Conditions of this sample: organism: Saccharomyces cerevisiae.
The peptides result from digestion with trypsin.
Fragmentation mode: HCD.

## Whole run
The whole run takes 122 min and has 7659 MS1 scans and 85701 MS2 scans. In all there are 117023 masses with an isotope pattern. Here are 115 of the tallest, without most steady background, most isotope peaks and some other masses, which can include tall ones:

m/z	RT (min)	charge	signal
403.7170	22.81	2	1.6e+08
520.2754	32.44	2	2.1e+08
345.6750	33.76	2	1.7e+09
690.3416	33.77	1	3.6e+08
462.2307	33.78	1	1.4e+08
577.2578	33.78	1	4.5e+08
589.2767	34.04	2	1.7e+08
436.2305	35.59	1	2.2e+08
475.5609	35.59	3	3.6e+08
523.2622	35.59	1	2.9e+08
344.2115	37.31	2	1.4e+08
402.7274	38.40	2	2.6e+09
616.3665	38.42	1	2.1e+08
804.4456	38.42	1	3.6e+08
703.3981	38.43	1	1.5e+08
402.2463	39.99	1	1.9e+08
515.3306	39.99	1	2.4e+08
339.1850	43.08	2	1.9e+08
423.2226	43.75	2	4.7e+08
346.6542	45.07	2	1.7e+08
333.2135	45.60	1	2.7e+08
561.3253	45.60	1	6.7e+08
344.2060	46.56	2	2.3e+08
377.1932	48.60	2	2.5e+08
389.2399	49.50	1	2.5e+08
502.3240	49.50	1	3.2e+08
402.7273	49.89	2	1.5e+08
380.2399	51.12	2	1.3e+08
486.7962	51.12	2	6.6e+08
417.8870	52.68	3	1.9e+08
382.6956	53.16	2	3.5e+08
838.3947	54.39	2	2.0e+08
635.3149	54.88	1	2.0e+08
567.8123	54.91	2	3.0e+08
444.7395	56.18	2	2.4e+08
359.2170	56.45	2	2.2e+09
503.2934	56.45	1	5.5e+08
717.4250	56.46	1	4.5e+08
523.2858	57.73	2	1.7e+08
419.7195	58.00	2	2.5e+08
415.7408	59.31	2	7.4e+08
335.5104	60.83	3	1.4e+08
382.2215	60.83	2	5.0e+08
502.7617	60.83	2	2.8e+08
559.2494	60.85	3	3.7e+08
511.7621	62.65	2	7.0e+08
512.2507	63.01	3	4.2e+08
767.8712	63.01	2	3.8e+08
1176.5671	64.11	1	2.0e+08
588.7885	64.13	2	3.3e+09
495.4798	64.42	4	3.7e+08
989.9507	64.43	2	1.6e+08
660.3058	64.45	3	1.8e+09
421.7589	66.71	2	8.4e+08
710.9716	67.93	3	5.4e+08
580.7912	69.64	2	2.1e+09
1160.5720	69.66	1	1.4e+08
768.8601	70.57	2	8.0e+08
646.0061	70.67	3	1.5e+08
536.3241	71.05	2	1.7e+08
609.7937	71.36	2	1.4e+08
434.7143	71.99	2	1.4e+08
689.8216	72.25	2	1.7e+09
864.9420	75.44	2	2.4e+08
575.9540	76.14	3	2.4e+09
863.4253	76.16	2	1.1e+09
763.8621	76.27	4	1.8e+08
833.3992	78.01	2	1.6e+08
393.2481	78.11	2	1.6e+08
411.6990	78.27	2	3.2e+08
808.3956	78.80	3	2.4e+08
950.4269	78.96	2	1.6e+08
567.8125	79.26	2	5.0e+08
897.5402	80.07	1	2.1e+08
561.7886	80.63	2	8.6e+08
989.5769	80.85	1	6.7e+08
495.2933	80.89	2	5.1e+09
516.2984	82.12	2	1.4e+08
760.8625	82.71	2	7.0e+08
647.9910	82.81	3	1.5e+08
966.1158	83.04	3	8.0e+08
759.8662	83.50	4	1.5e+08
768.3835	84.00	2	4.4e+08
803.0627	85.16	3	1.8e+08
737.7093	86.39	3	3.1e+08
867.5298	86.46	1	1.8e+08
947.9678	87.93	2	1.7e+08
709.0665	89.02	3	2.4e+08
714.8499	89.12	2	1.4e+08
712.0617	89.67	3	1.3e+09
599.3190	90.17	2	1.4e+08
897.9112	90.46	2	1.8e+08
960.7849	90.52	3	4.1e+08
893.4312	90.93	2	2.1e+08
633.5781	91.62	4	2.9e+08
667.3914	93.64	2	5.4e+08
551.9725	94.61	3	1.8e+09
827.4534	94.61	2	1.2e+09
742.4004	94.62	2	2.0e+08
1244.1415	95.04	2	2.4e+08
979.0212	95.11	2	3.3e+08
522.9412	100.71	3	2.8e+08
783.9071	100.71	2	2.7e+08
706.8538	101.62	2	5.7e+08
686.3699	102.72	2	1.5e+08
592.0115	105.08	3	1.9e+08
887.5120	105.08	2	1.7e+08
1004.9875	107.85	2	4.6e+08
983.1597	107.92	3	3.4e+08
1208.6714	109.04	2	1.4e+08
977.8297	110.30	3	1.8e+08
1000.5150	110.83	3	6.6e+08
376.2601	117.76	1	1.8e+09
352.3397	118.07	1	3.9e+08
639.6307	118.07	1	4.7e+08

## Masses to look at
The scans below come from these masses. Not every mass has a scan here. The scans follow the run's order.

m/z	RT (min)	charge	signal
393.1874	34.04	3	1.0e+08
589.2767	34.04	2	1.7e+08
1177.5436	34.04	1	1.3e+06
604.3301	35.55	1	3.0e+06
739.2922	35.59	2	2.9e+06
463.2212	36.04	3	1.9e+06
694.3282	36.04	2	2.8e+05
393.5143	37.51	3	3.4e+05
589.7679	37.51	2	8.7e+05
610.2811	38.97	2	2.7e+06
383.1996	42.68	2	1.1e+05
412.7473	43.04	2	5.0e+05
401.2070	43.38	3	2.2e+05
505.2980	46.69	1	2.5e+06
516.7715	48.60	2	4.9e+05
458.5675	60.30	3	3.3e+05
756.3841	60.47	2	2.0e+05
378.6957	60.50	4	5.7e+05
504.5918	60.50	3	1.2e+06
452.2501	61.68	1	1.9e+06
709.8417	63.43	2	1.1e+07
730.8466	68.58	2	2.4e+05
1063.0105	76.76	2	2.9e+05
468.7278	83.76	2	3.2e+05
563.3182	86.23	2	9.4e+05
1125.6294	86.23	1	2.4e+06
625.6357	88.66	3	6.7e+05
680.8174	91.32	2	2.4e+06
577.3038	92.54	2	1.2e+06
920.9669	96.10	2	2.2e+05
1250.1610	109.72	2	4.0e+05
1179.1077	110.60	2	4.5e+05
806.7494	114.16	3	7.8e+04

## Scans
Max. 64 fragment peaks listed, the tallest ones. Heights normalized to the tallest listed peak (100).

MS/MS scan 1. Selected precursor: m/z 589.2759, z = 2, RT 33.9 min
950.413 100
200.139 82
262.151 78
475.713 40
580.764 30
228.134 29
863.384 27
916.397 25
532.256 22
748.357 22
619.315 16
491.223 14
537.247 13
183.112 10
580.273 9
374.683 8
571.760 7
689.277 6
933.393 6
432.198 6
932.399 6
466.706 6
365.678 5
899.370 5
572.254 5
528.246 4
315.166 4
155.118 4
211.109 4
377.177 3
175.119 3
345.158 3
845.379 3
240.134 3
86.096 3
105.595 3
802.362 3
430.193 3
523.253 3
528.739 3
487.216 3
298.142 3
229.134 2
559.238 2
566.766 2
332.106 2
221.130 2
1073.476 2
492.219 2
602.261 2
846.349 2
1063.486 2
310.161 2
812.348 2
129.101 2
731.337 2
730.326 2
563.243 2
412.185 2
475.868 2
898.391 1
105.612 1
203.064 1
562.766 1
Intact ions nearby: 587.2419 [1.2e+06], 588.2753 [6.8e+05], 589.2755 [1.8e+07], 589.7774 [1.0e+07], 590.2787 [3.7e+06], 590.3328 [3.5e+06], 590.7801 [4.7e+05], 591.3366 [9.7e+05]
First choice: NLSDEKNDSR
Match confidence: 99%
Peak assignments:
ion	m/z
y8	950.413
a2	200.139
y2	262.151
y8^2	475.713
prec-NH3^2	580.764
b2	228.134
y7	863.384
b8	916.397
y9^2	532.256
y6	748.357
y5	619.315
y4	491.223
prec-H2O^2	580.273
y6^2	374.683
y8-NH3	933.393
y7^2	432.198
y8-H2O	932.399
y8-H2O^2	466.706
y6-H2O^2	365.678
b8-NH3	899.370
b3	315.166
b2-NH3	211.109
y3	377.177
y1	175.119
y7-H2O	845.379
L/I immonium	86.096
b4	430.193
y9-H2O^2	523.253
internal-DEKN	487.216
b3-NH3	298.142
b5	559.238
internal-SDE	332.106
y5^2	310.161
y6-NH3	731.337
b4-H2O	412.185
b8-H2O	898.391

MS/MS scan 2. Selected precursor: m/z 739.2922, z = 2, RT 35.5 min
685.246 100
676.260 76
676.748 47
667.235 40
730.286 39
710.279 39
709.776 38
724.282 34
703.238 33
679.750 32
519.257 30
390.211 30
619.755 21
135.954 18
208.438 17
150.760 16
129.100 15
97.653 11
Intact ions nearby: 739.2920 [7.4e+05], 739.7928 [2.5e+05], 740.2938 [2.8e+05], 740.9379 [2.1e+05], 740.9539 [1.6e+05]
First choice: none found

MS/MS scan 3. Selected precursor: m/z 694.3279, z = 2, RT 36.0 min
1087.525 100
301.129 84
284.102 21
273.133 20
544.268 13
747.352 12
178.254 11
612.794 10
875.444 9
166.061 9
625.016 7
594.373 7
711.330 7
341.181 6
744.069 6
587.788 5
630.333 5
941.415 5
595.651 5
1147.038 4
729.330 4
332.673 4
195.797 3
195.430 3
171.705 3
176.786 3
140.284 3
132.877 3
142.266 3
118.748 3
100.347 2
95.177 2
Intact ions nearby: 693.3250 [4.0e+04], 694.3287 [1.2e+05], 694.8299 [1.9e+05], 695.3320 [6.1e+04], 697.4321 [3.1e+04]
First choice: YHPDKPTGDTEK
Match confidence: 90%
Peak assignments:
ion	m/z
y10	1087.525
b2	301.129
a2	273.133
y10^2	544.268
y7	747.352
y11^2	612.794
y8	875.444
internal-PDK	341.181

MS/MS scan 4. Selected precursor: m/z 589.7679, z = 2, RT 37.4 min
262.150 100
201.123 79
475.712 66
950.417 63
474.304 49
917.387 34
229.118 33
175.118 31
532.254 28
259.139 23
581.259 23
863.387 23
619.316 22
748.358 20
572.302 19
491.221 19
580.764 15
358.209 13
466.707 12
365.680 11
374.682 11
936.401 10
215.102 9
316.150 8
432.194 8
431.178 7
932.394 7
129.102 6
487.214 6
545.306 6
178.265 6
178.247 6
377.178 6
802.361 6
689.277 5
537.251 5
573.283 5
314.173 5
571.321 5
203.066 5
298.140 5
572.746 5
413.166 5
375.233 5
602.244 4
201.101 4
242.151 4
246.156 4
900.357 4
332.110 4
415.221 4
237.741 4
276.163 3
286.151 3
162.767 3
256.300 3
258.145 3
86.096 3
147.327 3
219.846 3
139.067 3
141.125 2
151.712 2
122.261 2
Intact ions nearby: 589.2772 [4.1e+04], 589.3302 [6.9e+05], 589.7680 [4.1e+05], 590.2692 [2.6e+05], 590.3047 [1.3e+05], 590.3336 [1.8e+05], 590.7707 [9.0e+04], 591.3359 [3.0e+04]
Relative to scan 1, this peptide measures about 0.98 Da heavier. The peaks in common include scan 1's y5, y6, y6^2, y7, y7^2, y8, y8^2 and y9^2. Shifted by that mass: that scan's b2 to 229.118, b3 to 316.150, b4 to 431.178, b8 to 917.387.
First choice: N(+0.98)LSDEKNDSR
Match confidence: 99%
Peak assignments:
ion	m/z
y2	262.150
a2	201.123
y8^2	475.712
y8	950.417
b8	917.387
b2	229.118
y1	175.118
y9^2	532.254
prec-NH3^2	581.259
y7	863.387
y5	619.316
y6	748.358
y4	491.221
prec-H2O^2	580.764
y8-H2O^2	466.707
y6-H2O^2	365.680
y6^2	374.682
b3	316.150
y7^2	432.194
b4	431.178
internal-DEKN	487.214
y3	377.178
b7	802.361
internal-SD	203.066
b3-H2O	298.140
b4-H2O	413.166
b8-NH3	900.357
internal-SDE	332.110
internal-EK	258.145
L/I immonium	86.096

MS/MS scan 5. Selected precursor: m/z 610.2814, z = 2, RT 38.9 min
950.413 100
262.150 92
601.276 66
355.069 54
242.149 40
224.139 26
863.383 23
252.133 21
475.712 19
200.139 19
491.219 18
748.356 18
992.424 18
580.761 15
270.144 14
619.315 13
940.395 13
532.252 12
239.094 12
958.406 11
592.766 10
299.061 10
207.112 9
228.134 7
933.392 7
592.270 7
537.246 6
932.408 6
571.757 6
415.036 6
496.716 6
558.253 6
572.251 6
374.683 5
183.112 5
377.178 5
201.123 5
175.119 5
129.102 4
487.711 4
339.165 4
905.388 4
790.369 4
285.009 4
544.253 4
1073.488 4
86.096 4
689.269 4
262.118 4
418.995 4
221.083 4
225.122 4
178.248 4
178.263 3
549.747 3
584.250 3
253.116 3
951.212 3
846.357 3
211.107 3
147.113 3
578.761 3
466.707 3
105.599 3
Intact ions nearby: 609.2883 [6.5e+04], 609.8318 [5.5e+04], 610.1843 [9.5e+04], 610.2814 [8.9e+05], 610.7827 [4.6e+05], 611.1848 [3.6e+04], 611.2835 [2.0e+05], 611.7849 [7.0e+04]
Against scan 1, the neutral mass is about 42.01 Da heavier. The peaks in common include scan 1's y4, y5, y6, y6^2, y7, y8, y8^2 and y9^2. Moved by the same mass: scan 1's b2 to 270.144, b8 to 958.406.
First choice: (+42.01)-NLSDEKNDSR
Match confidence: 80%
Peak assignments:
ion	m/z
y8	950.413
y2	262.150
prec-H2O^2	601.276
a2	242.149
y7	863.383
b2-H2O	252.133
y8^2	475.712
y4	491.219
y6	748.356
b2	270.144
y5	619.315
b8-H2O	940.395
y9^2	532.252
b8	958.406
y8-NH3	933.392
y8-H2O	932.408
y6^2	374.683
internal-LS-H2O	183.112
y3	377.178
internal-LS	201.123
y1	175.119
b3-H2O	339.165
L/I immonium	86.096
b2-NH3	253.116
y7-NH3	846.357
y8-H2O^2	466.707

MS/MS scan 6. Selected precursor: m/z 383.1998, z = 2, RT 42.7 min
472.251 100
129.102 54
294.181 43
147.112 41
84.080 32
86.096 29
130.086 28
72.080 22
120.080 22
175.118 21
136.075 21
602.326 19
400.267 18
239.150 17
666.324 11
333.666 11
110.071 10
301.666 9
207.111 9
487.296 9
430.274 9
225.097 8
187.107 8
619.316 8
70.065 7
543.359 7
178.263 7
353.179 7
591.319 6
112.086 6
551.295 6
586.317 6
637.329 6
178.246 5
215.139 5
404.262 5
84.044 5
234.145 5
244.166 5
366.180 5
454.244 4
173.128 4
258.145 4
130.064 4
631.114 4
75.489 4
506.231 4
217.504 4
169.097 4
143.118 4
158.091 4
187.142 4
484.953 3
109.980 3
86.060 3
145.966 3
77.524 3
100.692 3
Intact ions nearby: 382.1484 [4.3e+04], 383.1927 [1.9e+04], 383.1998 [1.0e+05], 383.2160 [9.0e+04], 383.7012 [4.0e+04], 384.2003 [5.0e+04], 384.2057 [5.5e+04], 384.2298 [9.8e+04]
First choice: unknown

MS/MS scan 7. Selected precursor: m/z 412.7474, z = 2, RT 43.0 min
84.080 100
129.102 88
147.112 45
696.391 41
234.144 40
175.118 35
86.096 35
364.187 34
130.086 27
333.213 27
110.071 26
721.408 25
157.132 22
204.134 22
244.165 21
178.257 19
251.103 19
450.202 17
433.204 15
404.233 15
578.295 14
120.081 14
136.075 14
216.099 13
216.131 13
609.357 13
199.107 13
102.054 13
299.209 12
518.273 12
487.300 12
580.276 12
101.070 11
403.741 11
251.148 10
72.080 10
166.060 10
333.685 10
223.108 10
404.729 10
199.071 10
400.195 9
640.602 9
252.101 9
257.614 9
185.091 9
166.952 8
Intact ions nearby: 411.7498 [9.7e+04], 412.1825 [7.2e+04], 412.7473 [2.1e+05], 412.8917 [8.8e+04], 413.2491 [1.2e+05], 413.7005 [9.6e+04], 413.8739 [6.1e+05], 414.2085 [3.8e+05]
First choice: KSYIVSK
Match confidence: 95%
Peak assignments:
ion	m/z
K-NH3 immonium	84.080
y1-H2O	129.102
y1	147.112
y6	696.391
y2	234.144
L/I immonium	86.096
internal-SYI	364.187
y1-NH3	130.086
y3	333.213
prec-NH3^2	404.233
Y immonium	136.075
b2	216.131
y5	609.357
b2-NH3	199.107
prec-H2O^2	403.741
V immonium	72.080

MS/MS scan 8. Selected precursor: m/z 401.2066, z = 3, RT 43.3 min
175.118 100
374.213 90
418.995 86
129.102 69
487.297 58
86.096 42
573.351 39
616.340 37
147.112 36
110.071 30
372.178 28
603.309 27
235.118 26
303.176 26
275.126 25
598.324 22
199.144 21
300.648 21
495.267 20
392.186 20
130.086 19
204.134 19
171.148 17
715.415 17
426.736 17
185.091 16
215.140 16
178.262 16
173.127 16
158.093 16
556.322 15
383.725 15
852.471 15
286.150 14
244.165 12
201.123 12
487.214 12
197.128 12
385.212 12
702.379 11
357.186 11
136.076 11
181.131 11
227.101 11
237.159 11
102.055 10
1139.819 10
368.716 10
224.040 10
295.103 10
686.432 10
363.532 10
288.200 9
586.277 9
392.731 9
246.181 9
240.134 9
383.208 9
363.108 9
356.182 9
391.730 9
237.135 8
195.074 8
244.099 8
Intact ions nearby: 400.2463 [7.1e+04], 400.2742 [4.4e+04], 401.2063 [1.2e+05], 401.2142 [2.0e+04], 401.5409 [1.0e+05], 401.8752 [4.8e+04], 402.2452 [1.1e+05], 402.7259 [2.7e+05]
First choice: DPHHVEIAQR
Match confidence: 99%
Peak assignments:
ion	m/z
y1	175.118
y3	374.213
y4	487.297
L/I immonium	86.096
y5	616.340
H immonium	110.071
internal-PHH	372.178
internal-PH	235.118
y2	303.176
internal-HH	275.126
y5-H2O	598.324
y8^2	495.267
y6	715.415
y7^2	426.736
a2	185.091
y1-NH3	158.093
y7	852.471
y2-NH3	286.150
y3-NH3	357.186
E immonium	102.055
b5	586.277
internal-HV	237.135
b2-H2O	195.074

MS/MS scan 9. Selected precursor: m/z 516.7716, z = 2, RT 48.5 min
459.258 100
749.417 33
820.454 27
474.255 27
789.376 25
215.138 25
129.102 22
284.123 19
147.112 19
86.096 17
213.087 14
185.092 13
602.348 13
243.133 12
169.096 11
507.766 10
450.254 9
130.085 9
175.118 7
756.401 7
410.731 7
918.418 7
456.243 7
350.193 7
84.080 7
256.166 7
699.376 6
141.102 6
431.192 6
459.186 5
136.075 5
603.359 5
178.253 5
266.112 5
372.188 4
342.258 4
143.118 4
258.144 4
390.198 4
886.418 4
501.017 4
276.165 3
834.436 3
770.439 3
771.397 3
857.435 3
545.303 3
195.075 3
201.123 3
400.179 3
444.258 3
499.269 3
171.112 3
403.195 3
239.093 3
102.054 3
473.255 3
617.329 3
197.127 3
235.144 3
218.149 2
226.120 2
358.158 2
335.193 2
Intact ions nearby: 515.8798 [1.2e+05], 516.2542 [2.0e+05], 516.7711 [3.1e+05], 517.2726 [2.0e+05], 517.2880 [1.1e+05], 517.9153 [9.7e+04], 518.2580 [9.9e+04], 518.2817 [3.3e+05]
First choice: DPAFKPTEK
Match confidence: 99%
Peak assignments:
ion	m/z
y8^2	459.258
y6	749.417
y7	820.454
y4	474.255
y1-H2O	129.102
b3	284.123
y1	147.112
b2	213.087
a2	185.092
y5	602.348
internal-PA	169.096
prec-H2O^2	507.766
y8-H2O^2	450.254
y1-NH3	130.085
y7^2	410.731
y4-H2O	456.243
K-NH3 immonium	84.080
internal-PA-CO	141.102
b4	431.192
b3-H2O	266.112
y2-H2O	258.144
b2-H2O	195.075
internal-PAFK	444.258
a4	403.195
E immonium	102.054

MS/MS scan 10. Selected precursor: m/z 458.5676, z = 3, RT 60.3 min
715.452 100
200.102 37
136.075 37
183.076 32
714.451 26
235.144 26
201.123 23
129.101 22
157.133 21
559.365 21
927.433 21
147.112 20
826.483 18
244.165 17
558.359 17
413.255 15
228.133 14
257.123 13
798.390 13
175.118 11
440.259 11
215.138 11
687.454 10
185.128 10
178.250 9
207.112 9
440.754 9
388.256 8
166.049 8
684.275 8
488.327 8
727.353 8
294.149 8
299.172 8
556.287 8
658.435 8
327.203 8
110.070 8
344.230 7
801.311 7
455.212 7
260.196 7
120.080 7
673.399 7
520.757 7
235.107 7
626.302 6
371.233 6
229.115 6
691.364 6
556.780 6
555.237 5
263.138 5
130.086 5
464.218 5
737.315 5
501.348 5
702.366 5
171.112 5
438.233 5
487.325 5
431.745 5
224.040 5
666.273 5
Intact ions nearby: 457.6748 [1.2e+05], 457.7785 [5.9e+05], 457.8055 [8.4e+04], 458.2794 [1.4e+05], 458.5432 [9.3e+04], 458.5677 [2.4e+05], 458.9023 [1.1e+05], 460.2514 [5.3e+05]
First choice: VYAIEATC[+71.0371]HAPK
Match confidence: 90%
Peak assignments:
ion	m/z
Y immonium	136.075
a2	235.144
y1-H2O	129.101
y8	927.433
y1	147.112
y2	244.165
y7	798.390
y6	727.353
y10^2	556.287
H immonium	110.070
y8-H2O^2	455.212
y9^2	520.757
y5	626.302
b2	263.138
y1-NH3	130.086
y8^2	464.218

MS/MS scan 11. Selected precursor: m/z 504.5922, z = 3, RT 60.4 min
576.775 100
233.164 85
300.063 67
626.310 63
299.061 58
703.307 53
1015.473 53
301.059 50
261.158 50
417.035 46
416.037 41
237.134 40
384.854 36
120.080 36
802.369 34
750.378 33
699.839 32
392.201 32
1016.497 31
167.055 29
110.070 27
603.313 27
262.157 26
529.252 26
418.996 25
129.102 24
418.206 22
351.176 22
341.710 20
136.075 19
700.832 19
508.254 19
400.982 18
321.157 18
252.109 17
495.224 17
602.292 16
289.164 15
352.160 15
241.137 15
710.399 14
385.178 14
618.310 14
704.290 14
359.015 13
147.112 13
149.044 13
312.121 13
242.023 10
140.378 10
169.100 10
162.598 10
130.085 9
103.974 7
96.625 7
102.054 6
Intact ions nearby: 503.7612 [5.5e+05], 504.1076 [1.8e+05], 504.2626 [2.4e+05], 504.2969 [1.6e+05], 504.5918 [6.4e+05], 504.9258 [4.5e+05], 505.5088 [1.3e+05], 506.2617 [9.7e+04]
First choice: LFVHNVVC[+71.0371]HAC[+71.0371]K
Match confidence: 90%
Peak assignments:
ion	m/z
y9^2	576.775
a2	233.164
y10^2	626.310
y5	703.307
y8	1015.473
b2	261.158
internal-VH	237.134
y9^3	384.854
F immonium	120.080
y6	802.369
y11^2	699.839
y3	392.201
H immonium	110.070
y4	529.252
y1-H2O	129.102
internal-VHN	351.176
y8^2	508.254
y2	321.157
internal-HN	252.109
y5^2	352.160
b6	710.399
y1	147.112
y1-NH3	130.085

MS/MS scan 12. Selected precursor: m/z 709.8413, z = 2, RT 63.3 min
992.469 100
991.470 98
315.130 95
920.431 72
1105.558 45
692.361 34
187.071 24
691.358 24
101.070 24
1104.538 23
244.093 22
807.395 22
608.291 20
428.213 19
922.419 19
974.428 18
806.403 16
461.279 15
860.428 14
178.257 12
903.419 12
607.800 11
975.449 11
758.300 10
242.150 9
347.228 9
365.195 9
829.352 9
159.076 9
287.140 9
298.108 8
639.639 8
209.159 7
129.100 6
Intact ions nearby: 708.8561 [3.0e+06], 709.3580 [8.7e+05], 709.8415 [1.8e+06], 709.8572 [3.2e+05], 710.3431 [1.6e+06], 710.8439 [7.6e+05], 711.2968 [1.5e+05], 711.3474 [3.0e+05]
First choice: ADQLANDTENSLK
Match confidence: 80%
Other candidates: ADQLANDTENSIK (20%)
Peak assignments (top candidate):
ion	m/z
y9 isotope	992.469
y9	991.470
b3	315.130
y8	920.431
b2	187.071
y6	691.358
Q immonium	101.070
y10	1104.538
internal-DQ	244.093
y11-NH3^2	608.291
b4	428.213
y9-NH3	974.428
y7	806.403
y4	461.279
y8-NH3	903.419
y11-H2O^2	607.800
internal-QL	242.150
y3	347.228
b8	829.352
a2	159.076
a3	287.140
b3-NH3	298.108
y1-H2O	129.100

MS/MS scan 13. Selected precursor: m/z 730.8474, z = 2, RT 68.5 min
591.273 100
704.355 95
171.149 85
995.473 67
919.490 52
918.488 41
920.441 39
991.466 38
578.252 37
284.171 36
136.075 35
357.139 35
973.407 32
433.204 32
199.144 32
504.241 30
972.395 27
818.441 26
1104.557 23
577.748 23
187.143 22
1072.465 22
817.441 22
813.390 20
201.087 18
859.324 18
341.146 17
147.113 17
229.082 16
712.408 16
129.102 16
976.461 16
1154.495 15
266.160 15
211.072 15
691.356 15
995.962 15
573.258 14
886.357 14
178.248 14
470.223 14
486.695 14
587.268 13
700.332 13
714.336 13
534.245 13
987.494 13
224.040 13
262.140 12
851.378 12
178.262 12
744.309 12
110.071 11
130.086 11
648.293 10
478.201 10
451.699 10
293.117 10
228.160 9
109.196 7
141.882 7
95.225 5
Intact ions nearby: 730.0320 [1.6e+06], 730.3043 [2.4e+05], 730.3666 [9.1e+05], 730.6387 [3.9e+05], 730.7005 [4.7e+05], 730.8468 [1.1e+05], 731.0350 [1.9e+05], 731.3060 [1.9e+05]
First choice: (+42.01)-ADQLANDTENSLK
Match confidence: 60%
Other candidates: (+42.01)-ADQLANDTENSIK (25%)
Peak assignments (top candidate):
ion	m/z
y9	991.466
b3	357.139
y10	1104.557
a2	201.087
y1	147.113
b2	229.082
y1-H2O	129.102
b2-H2O	211.072
y6	691.356
b4	470.223
y1-NH3	130.086

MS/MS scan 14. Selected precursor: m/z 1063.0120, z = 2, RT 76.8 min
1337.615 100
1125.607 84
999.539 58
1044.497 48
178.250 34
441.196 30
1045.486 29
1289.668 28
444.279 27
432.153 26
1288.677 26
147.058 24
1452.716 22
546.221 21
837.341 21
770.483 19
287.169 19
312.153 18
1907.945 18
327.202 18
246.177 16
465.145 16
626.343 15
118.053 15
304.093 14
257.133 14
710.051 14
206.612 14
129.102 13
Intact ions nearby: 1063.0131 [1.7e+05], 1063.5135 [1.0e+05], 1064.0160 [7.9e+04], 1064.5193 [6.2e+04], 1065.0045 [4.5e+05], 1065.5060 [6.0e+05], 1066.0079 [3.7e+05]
First choice: [+42.0106]-SIC[+71.0371]EQYYPEEPTKPTVK
Match confidence: 90%
Peak assignments:
ion	m/z
y10	1125.607
y4	444.279
internal-C[+71.0371]EQ	432.153
y11	1288.677
b4	546.221
b6	837.341
y7	770.483
internal-PTK	327.202
y2	246.177
y1-H2O	129.102

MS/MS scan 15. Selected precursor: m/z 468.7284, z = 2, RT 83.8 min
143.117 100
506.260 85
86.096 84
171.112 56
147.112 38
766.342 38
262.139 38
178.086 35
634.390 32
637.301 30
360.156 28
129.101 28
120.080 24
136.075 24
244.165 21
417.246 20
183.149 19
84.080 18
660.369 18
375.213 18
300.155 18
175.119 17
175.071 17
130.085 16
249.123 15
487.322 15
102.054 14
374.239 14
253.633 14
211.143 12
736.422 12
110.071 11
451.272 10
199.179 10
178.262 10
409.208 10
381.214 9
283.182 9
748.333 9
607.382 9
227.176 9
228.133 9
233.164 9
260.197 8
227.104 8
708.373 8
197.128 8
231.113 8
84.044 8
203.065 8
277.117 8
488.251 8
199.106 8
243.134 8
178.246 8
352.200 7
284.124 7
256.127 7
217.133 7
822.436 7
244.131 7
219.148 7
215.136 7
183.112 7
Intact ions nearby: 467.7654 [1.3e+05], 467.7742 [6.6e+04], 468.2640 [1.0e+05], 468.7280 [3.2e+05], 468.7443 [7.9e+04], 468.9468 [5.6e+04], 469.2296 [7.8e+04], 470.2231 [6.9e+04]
First choice: GLEMPFDK
Match confidence: 99%
Peak assignments:
ion	m/z
a2	143.117
y4	506.260
L/I immonium	86.096
b2	171.112
y1	147.112
y6	766.342
y2	262.139
y5	637.301
internal-PFD	360.156
y1-H2O	129.101
F immonium	120.080
K-NH3 immonium	84.080
b3	300.155
y1-NH3	130.085
E immonium	102.054
y4^2	253.633
y3	409.208
y6-H2O	748.333
E-H2O immonium	84.044
y4-H2O	488.251
internal-LE	243.134
y2-H2O	244.131

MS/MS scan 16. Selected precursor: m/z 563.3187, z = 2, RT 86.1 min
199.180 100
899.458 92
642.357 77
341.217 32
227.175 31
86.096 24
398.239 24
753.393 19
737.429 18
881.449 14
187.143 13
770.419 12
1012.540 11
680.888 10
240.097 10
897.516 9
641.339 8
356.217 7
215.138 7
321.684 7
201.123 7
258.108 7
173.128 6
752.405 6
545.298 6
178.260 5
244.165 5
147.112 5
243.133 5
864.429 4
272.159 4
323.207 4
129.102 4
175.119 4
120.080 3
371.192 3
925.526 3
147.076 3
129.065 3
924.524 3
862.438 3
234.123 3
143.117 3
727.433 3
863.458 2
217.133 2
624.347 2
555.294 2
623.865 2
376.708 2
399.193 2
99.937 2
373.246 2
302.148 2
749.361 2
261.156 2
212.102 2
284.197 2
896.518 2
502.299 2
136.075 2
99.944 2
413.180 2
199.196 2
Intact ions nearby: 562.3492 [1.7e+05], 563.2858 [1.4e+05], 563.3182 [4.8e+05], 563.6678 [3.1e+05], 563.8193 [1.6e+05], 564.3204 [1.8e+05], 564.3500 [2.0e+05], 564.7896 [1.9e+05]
First choice: LIEQPFGPPK
Match confidence: 99%
Peak assignments:
ion	m/z
a2	199.180
y8	899.458
y6	642.357
y3	341.217
b2	227.175
L/I immonium	86.096
y4	398.239
y7-NH3	753.393
y8-H2O	881.449
y7	770.419
y9	1012.540
internal-EQ-H2O	240.097
b3	356.217
internal-IE-CO	215.138
y6^2	321.684
internal-EQ	258.108
y2	244.165
y1	147.112
internal-IE	243.133
y3-H2O	323.207
y1-H2O	129.102
F immonium	120.080
internal-IEQ	371.192
internal-PFG	302.148

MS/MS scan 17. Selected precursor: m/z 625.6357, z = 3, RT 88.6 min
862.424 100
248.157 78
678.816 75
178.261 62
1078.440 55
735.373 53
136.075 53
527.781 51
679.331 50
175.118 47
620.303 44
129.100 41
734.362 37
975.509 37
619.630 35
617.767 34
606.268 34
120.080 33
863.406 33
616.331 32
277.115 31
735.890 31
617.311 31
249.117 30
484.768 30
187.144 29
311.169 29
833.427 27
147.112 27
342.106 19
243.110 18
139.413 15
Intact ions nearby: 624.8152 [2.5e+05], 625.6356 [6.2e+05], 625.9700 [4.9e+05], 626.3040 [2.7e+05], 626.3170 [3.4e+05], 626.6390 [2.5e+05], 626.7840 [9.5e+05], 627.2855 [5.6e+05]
First choice: QNYLFDNFVKENDTK
Match confidence: 99%
Peak assignments:
ion	m/z
y2	248.157
y11^2	678.816
y12^2	735.373
Y immonium	136.075
y1-H2O	129.100
y6	734.362
prec-H2O^3	619.630
y5	606.268
F immonium	120.080
y7	833.427
y1	147.112
b2	243.110

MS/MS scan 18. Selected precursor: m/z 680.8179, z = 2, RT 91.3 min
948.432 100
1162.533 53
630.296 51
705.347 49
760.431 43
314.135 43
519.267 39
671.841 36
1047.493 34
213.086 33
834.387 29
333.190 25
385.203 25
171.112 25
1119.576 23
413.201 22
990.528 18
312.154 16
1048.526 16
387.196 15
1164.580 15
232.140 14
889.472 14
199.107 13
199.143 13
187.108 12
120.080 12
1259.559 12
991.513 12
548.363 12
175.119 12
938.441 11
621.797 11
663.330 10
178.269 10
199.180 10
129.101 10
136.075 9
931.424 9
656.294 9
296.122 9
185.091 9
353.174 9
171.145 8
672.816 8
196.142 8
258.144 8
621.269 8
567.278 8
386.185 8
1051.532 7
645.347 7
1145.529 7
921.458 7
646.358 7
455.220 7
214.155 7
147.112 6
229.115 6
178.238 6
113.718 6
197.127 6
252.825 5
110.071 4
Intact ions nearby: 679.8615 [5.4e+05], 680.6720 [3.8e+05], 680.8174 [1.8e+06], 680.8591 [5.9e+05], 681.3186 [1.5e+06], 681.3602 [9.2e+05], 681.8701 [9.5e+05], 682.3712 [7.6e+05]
First choice: TPDVNEWWTGR
Match confidence: 99%
Peak assignments:
ion	m/z
y7	948.432
y9	1162.533
y10^2	630.296
y5	705.347
b3	314.135
y4	519.267
y8	1047.493
internal-PD	213.086
y6	834.387
y3	333.190
a2	171.112
b4	413.201
internal-PDV	312.154
y2	232.140
b2	199.107
y10	1259.559
y1	175.119
y7-NH3	931.424
b6	656.294
b3-H2O	296.122
internal-PD-CO	185.091
y5^2	353.174

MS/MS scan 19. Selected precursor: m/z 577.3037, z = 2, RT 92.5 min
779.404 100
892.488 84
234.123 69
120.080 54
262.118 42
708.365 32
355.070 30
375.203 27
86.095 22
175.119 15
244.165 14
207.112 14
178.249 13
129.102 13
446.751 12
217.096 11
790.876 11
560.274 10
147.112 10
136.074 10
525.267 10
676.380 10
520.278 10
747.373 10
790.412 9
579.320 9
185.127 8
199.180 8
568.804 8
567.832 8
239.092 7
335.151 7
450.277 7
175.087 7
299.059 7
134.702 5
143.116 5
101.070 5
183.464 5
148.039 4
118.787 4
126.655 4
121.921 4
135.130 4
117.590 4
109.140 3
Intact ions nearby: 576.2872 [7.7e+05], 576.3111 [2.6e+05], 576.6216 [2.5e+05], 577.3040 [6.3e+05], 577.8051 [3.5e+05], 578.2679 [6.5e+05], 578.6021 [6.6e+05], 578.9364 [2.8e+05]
First choice: NFLAEEFKR
Match confidence: 99%
Peak assignments:
ion	m/z
y6	779.404
y7	892.488
a2	234.123
F immonium	120.080
b2	262.118
y5	708.365
b3	375.203
L/I immonium	86.095
y1	175.119
y7^2	446.751
y8^2	520.278
y4	579.320
internal-LA	185.127
y3	450.277

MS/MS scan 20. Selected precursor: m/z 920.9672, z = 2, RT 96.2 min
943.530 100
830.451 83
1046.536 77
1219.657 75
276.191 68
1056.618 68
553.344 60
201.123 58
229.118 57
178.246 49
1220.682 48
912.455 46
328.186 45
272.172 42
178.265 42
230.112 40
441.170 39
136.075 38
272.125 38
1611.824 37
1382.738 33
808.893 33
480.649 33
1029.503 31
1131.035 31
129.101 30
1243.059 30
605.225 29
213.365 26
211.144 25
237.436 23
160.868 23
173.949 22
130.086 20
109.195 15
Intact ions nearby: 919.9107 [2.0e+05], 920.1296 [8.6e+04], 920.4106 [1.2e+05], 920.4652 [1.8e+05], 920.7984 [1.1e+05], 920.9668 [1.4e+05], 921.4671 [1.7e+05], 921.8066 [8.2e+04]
First choice: QTNDYYILYNPALPR
Match confidence: 99%
Peak assignments:
ion	m/z
y8	943.530
y7	830.451
y9	1056.618
y5	553.344
prec-NH3^2	912.455
y2	272.172
b2	230.112
b4-H2O	441.170
Y immonium	136.075
y13	1611.824
y11	1382.738
b5-NH3	605.225
internal-LP	211.144

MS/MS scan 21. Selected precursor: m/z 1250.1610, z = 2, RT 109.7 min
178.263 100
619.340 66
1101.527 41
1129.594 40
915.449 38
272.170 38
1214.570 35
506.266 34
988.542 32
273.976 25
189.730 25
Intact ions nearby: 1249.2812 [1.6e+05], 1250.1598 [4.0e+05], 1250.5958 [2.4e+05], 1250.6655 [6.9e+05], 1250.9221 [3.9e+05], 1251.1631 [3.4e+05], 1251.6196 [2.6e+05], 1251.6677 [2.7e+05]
First choice: DIASYLHDADIVVVAIGQPEFVK
Match confidence: 60%
Peak assignments:
ion	m/z
y5	619.340
b11	1214.570
y9	988.542

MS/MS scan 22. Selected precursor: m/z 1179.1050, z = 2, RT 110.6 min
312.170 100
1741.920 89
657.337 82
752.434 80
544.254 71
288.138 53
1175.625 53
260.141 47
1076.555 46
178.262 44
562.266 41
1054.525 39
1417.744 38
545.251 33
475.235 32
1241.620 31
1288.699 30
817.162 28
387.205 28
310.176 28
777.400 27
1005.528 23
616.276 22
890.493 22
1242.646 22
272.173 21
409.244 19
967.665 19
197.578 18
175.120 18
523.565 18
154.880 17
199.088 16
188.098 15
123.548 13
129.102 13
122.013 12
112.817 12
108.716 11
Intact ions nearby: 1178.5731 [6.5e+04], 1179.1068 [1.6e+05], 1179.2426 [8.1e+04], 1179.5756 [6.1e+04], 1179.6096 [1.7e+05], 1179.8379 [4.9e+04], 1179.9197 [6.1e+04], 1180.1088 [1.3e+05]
First choice: C[+71.0371]LVNDPNIEIVADLSSDILSR
Match confidence: 90%
Peak assignments:
ion	m/z
y16	1741.920
b2	288.138
y11	1175.625
a2	260.141
y10	1076.555
y13	1417.744
y12	1288.699
b3	387.205
y7	777.400
y9	1005.528
b5	616.276
y8	890.493
y1	175.120

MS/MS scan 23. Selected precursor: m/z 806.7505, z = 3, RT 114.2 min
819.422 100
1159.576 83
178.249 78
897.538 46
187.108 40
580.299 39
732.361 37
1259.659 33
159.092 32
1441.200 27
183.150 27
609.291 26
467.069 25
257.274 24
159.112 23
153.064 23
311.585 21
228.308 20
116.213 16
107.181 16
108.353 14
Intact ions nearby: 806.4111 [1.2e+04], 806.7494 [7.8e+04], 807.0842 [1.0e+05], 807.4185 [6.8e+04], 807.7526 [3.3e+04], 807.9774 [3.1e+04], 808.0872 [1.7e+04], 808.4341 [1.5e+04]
First choice: SVLDLLNAFTNAPGWPIADFEK
Match confidence: 60%
Peak assignments:
ion	m/z
y7	819.422
y10	1159.576
b2	187.108
y10^2	580.299
b12	1259.659
W immonium	159.092
y5	609.291
a2	159.112

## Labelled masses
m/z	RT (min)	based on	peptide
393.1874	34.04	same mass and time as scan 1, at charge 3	NLSDEKNDSR
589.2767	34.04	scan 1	NLSDEKNDSR
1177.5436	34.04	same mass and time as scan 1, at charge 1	NLSDEKNDSR
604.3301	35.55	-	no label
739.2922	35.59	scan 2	no label
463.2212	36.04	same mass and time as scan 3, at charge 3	YHPDKPTGDTEK
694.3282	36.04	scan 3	YHPDKPTGDTEK
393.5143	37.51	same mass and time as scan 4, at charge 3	N(+0.98)LSDEKNDSR
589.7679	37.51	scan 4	N(+0.98)LSDEKNDSR
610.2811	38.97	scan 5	(+42.01)-NLSDEKNDSR (uncertain)
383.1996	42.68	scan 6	no label
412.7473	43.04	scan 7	KSYIVSK
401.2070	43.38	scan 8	DPHHVEIAQR
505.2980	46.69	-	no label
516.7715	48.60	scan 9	DPAFKPTEK
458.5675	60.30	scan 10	VYAIEATC[+71.0371]HAPK
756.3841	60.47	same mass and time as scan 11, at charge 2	LFVHNVVC[+71.0371]HAC[+71.0371]K
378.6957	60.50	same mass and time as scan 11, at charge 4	LFVHNVVC[+71.0371]HAC[+71.0371]K
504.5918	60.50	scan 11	LFVHNVVC[+71.0371]HAC[+71.0371]K
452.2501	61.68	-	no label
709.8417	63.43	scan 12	ADQLANDTENSLK (I or L uncertain)
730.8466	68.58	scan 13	(+42.01)-ADQLANDTENSLK (I or L uncertain)
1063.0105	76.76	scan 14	[+42.0106]-SIC[+71.0371]EQYYPEEPTKPTVK
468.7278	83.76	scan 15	GLEMPFDK
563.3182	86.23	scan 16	LIEQPFGPPK
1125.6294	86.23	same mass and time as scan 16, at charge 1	LIEQPFGPPK
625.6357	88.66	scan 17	QNYLFDNFVKENDTK
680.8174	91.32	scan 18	TPDVNEWWTGR
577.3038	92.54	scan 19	NFLAEEFKR
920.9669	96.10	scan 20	QTNDYYILYNPALPR
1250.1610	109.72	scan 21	DIASYLHDADIVVVAIGQPEFVK (uncertain)
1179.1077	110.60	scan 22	C[+71.0371]LVNDPNIEIVADLSSDILSR
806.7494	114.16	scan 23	SVLDLLNAFTNAPGWPIADFEK (uncertain)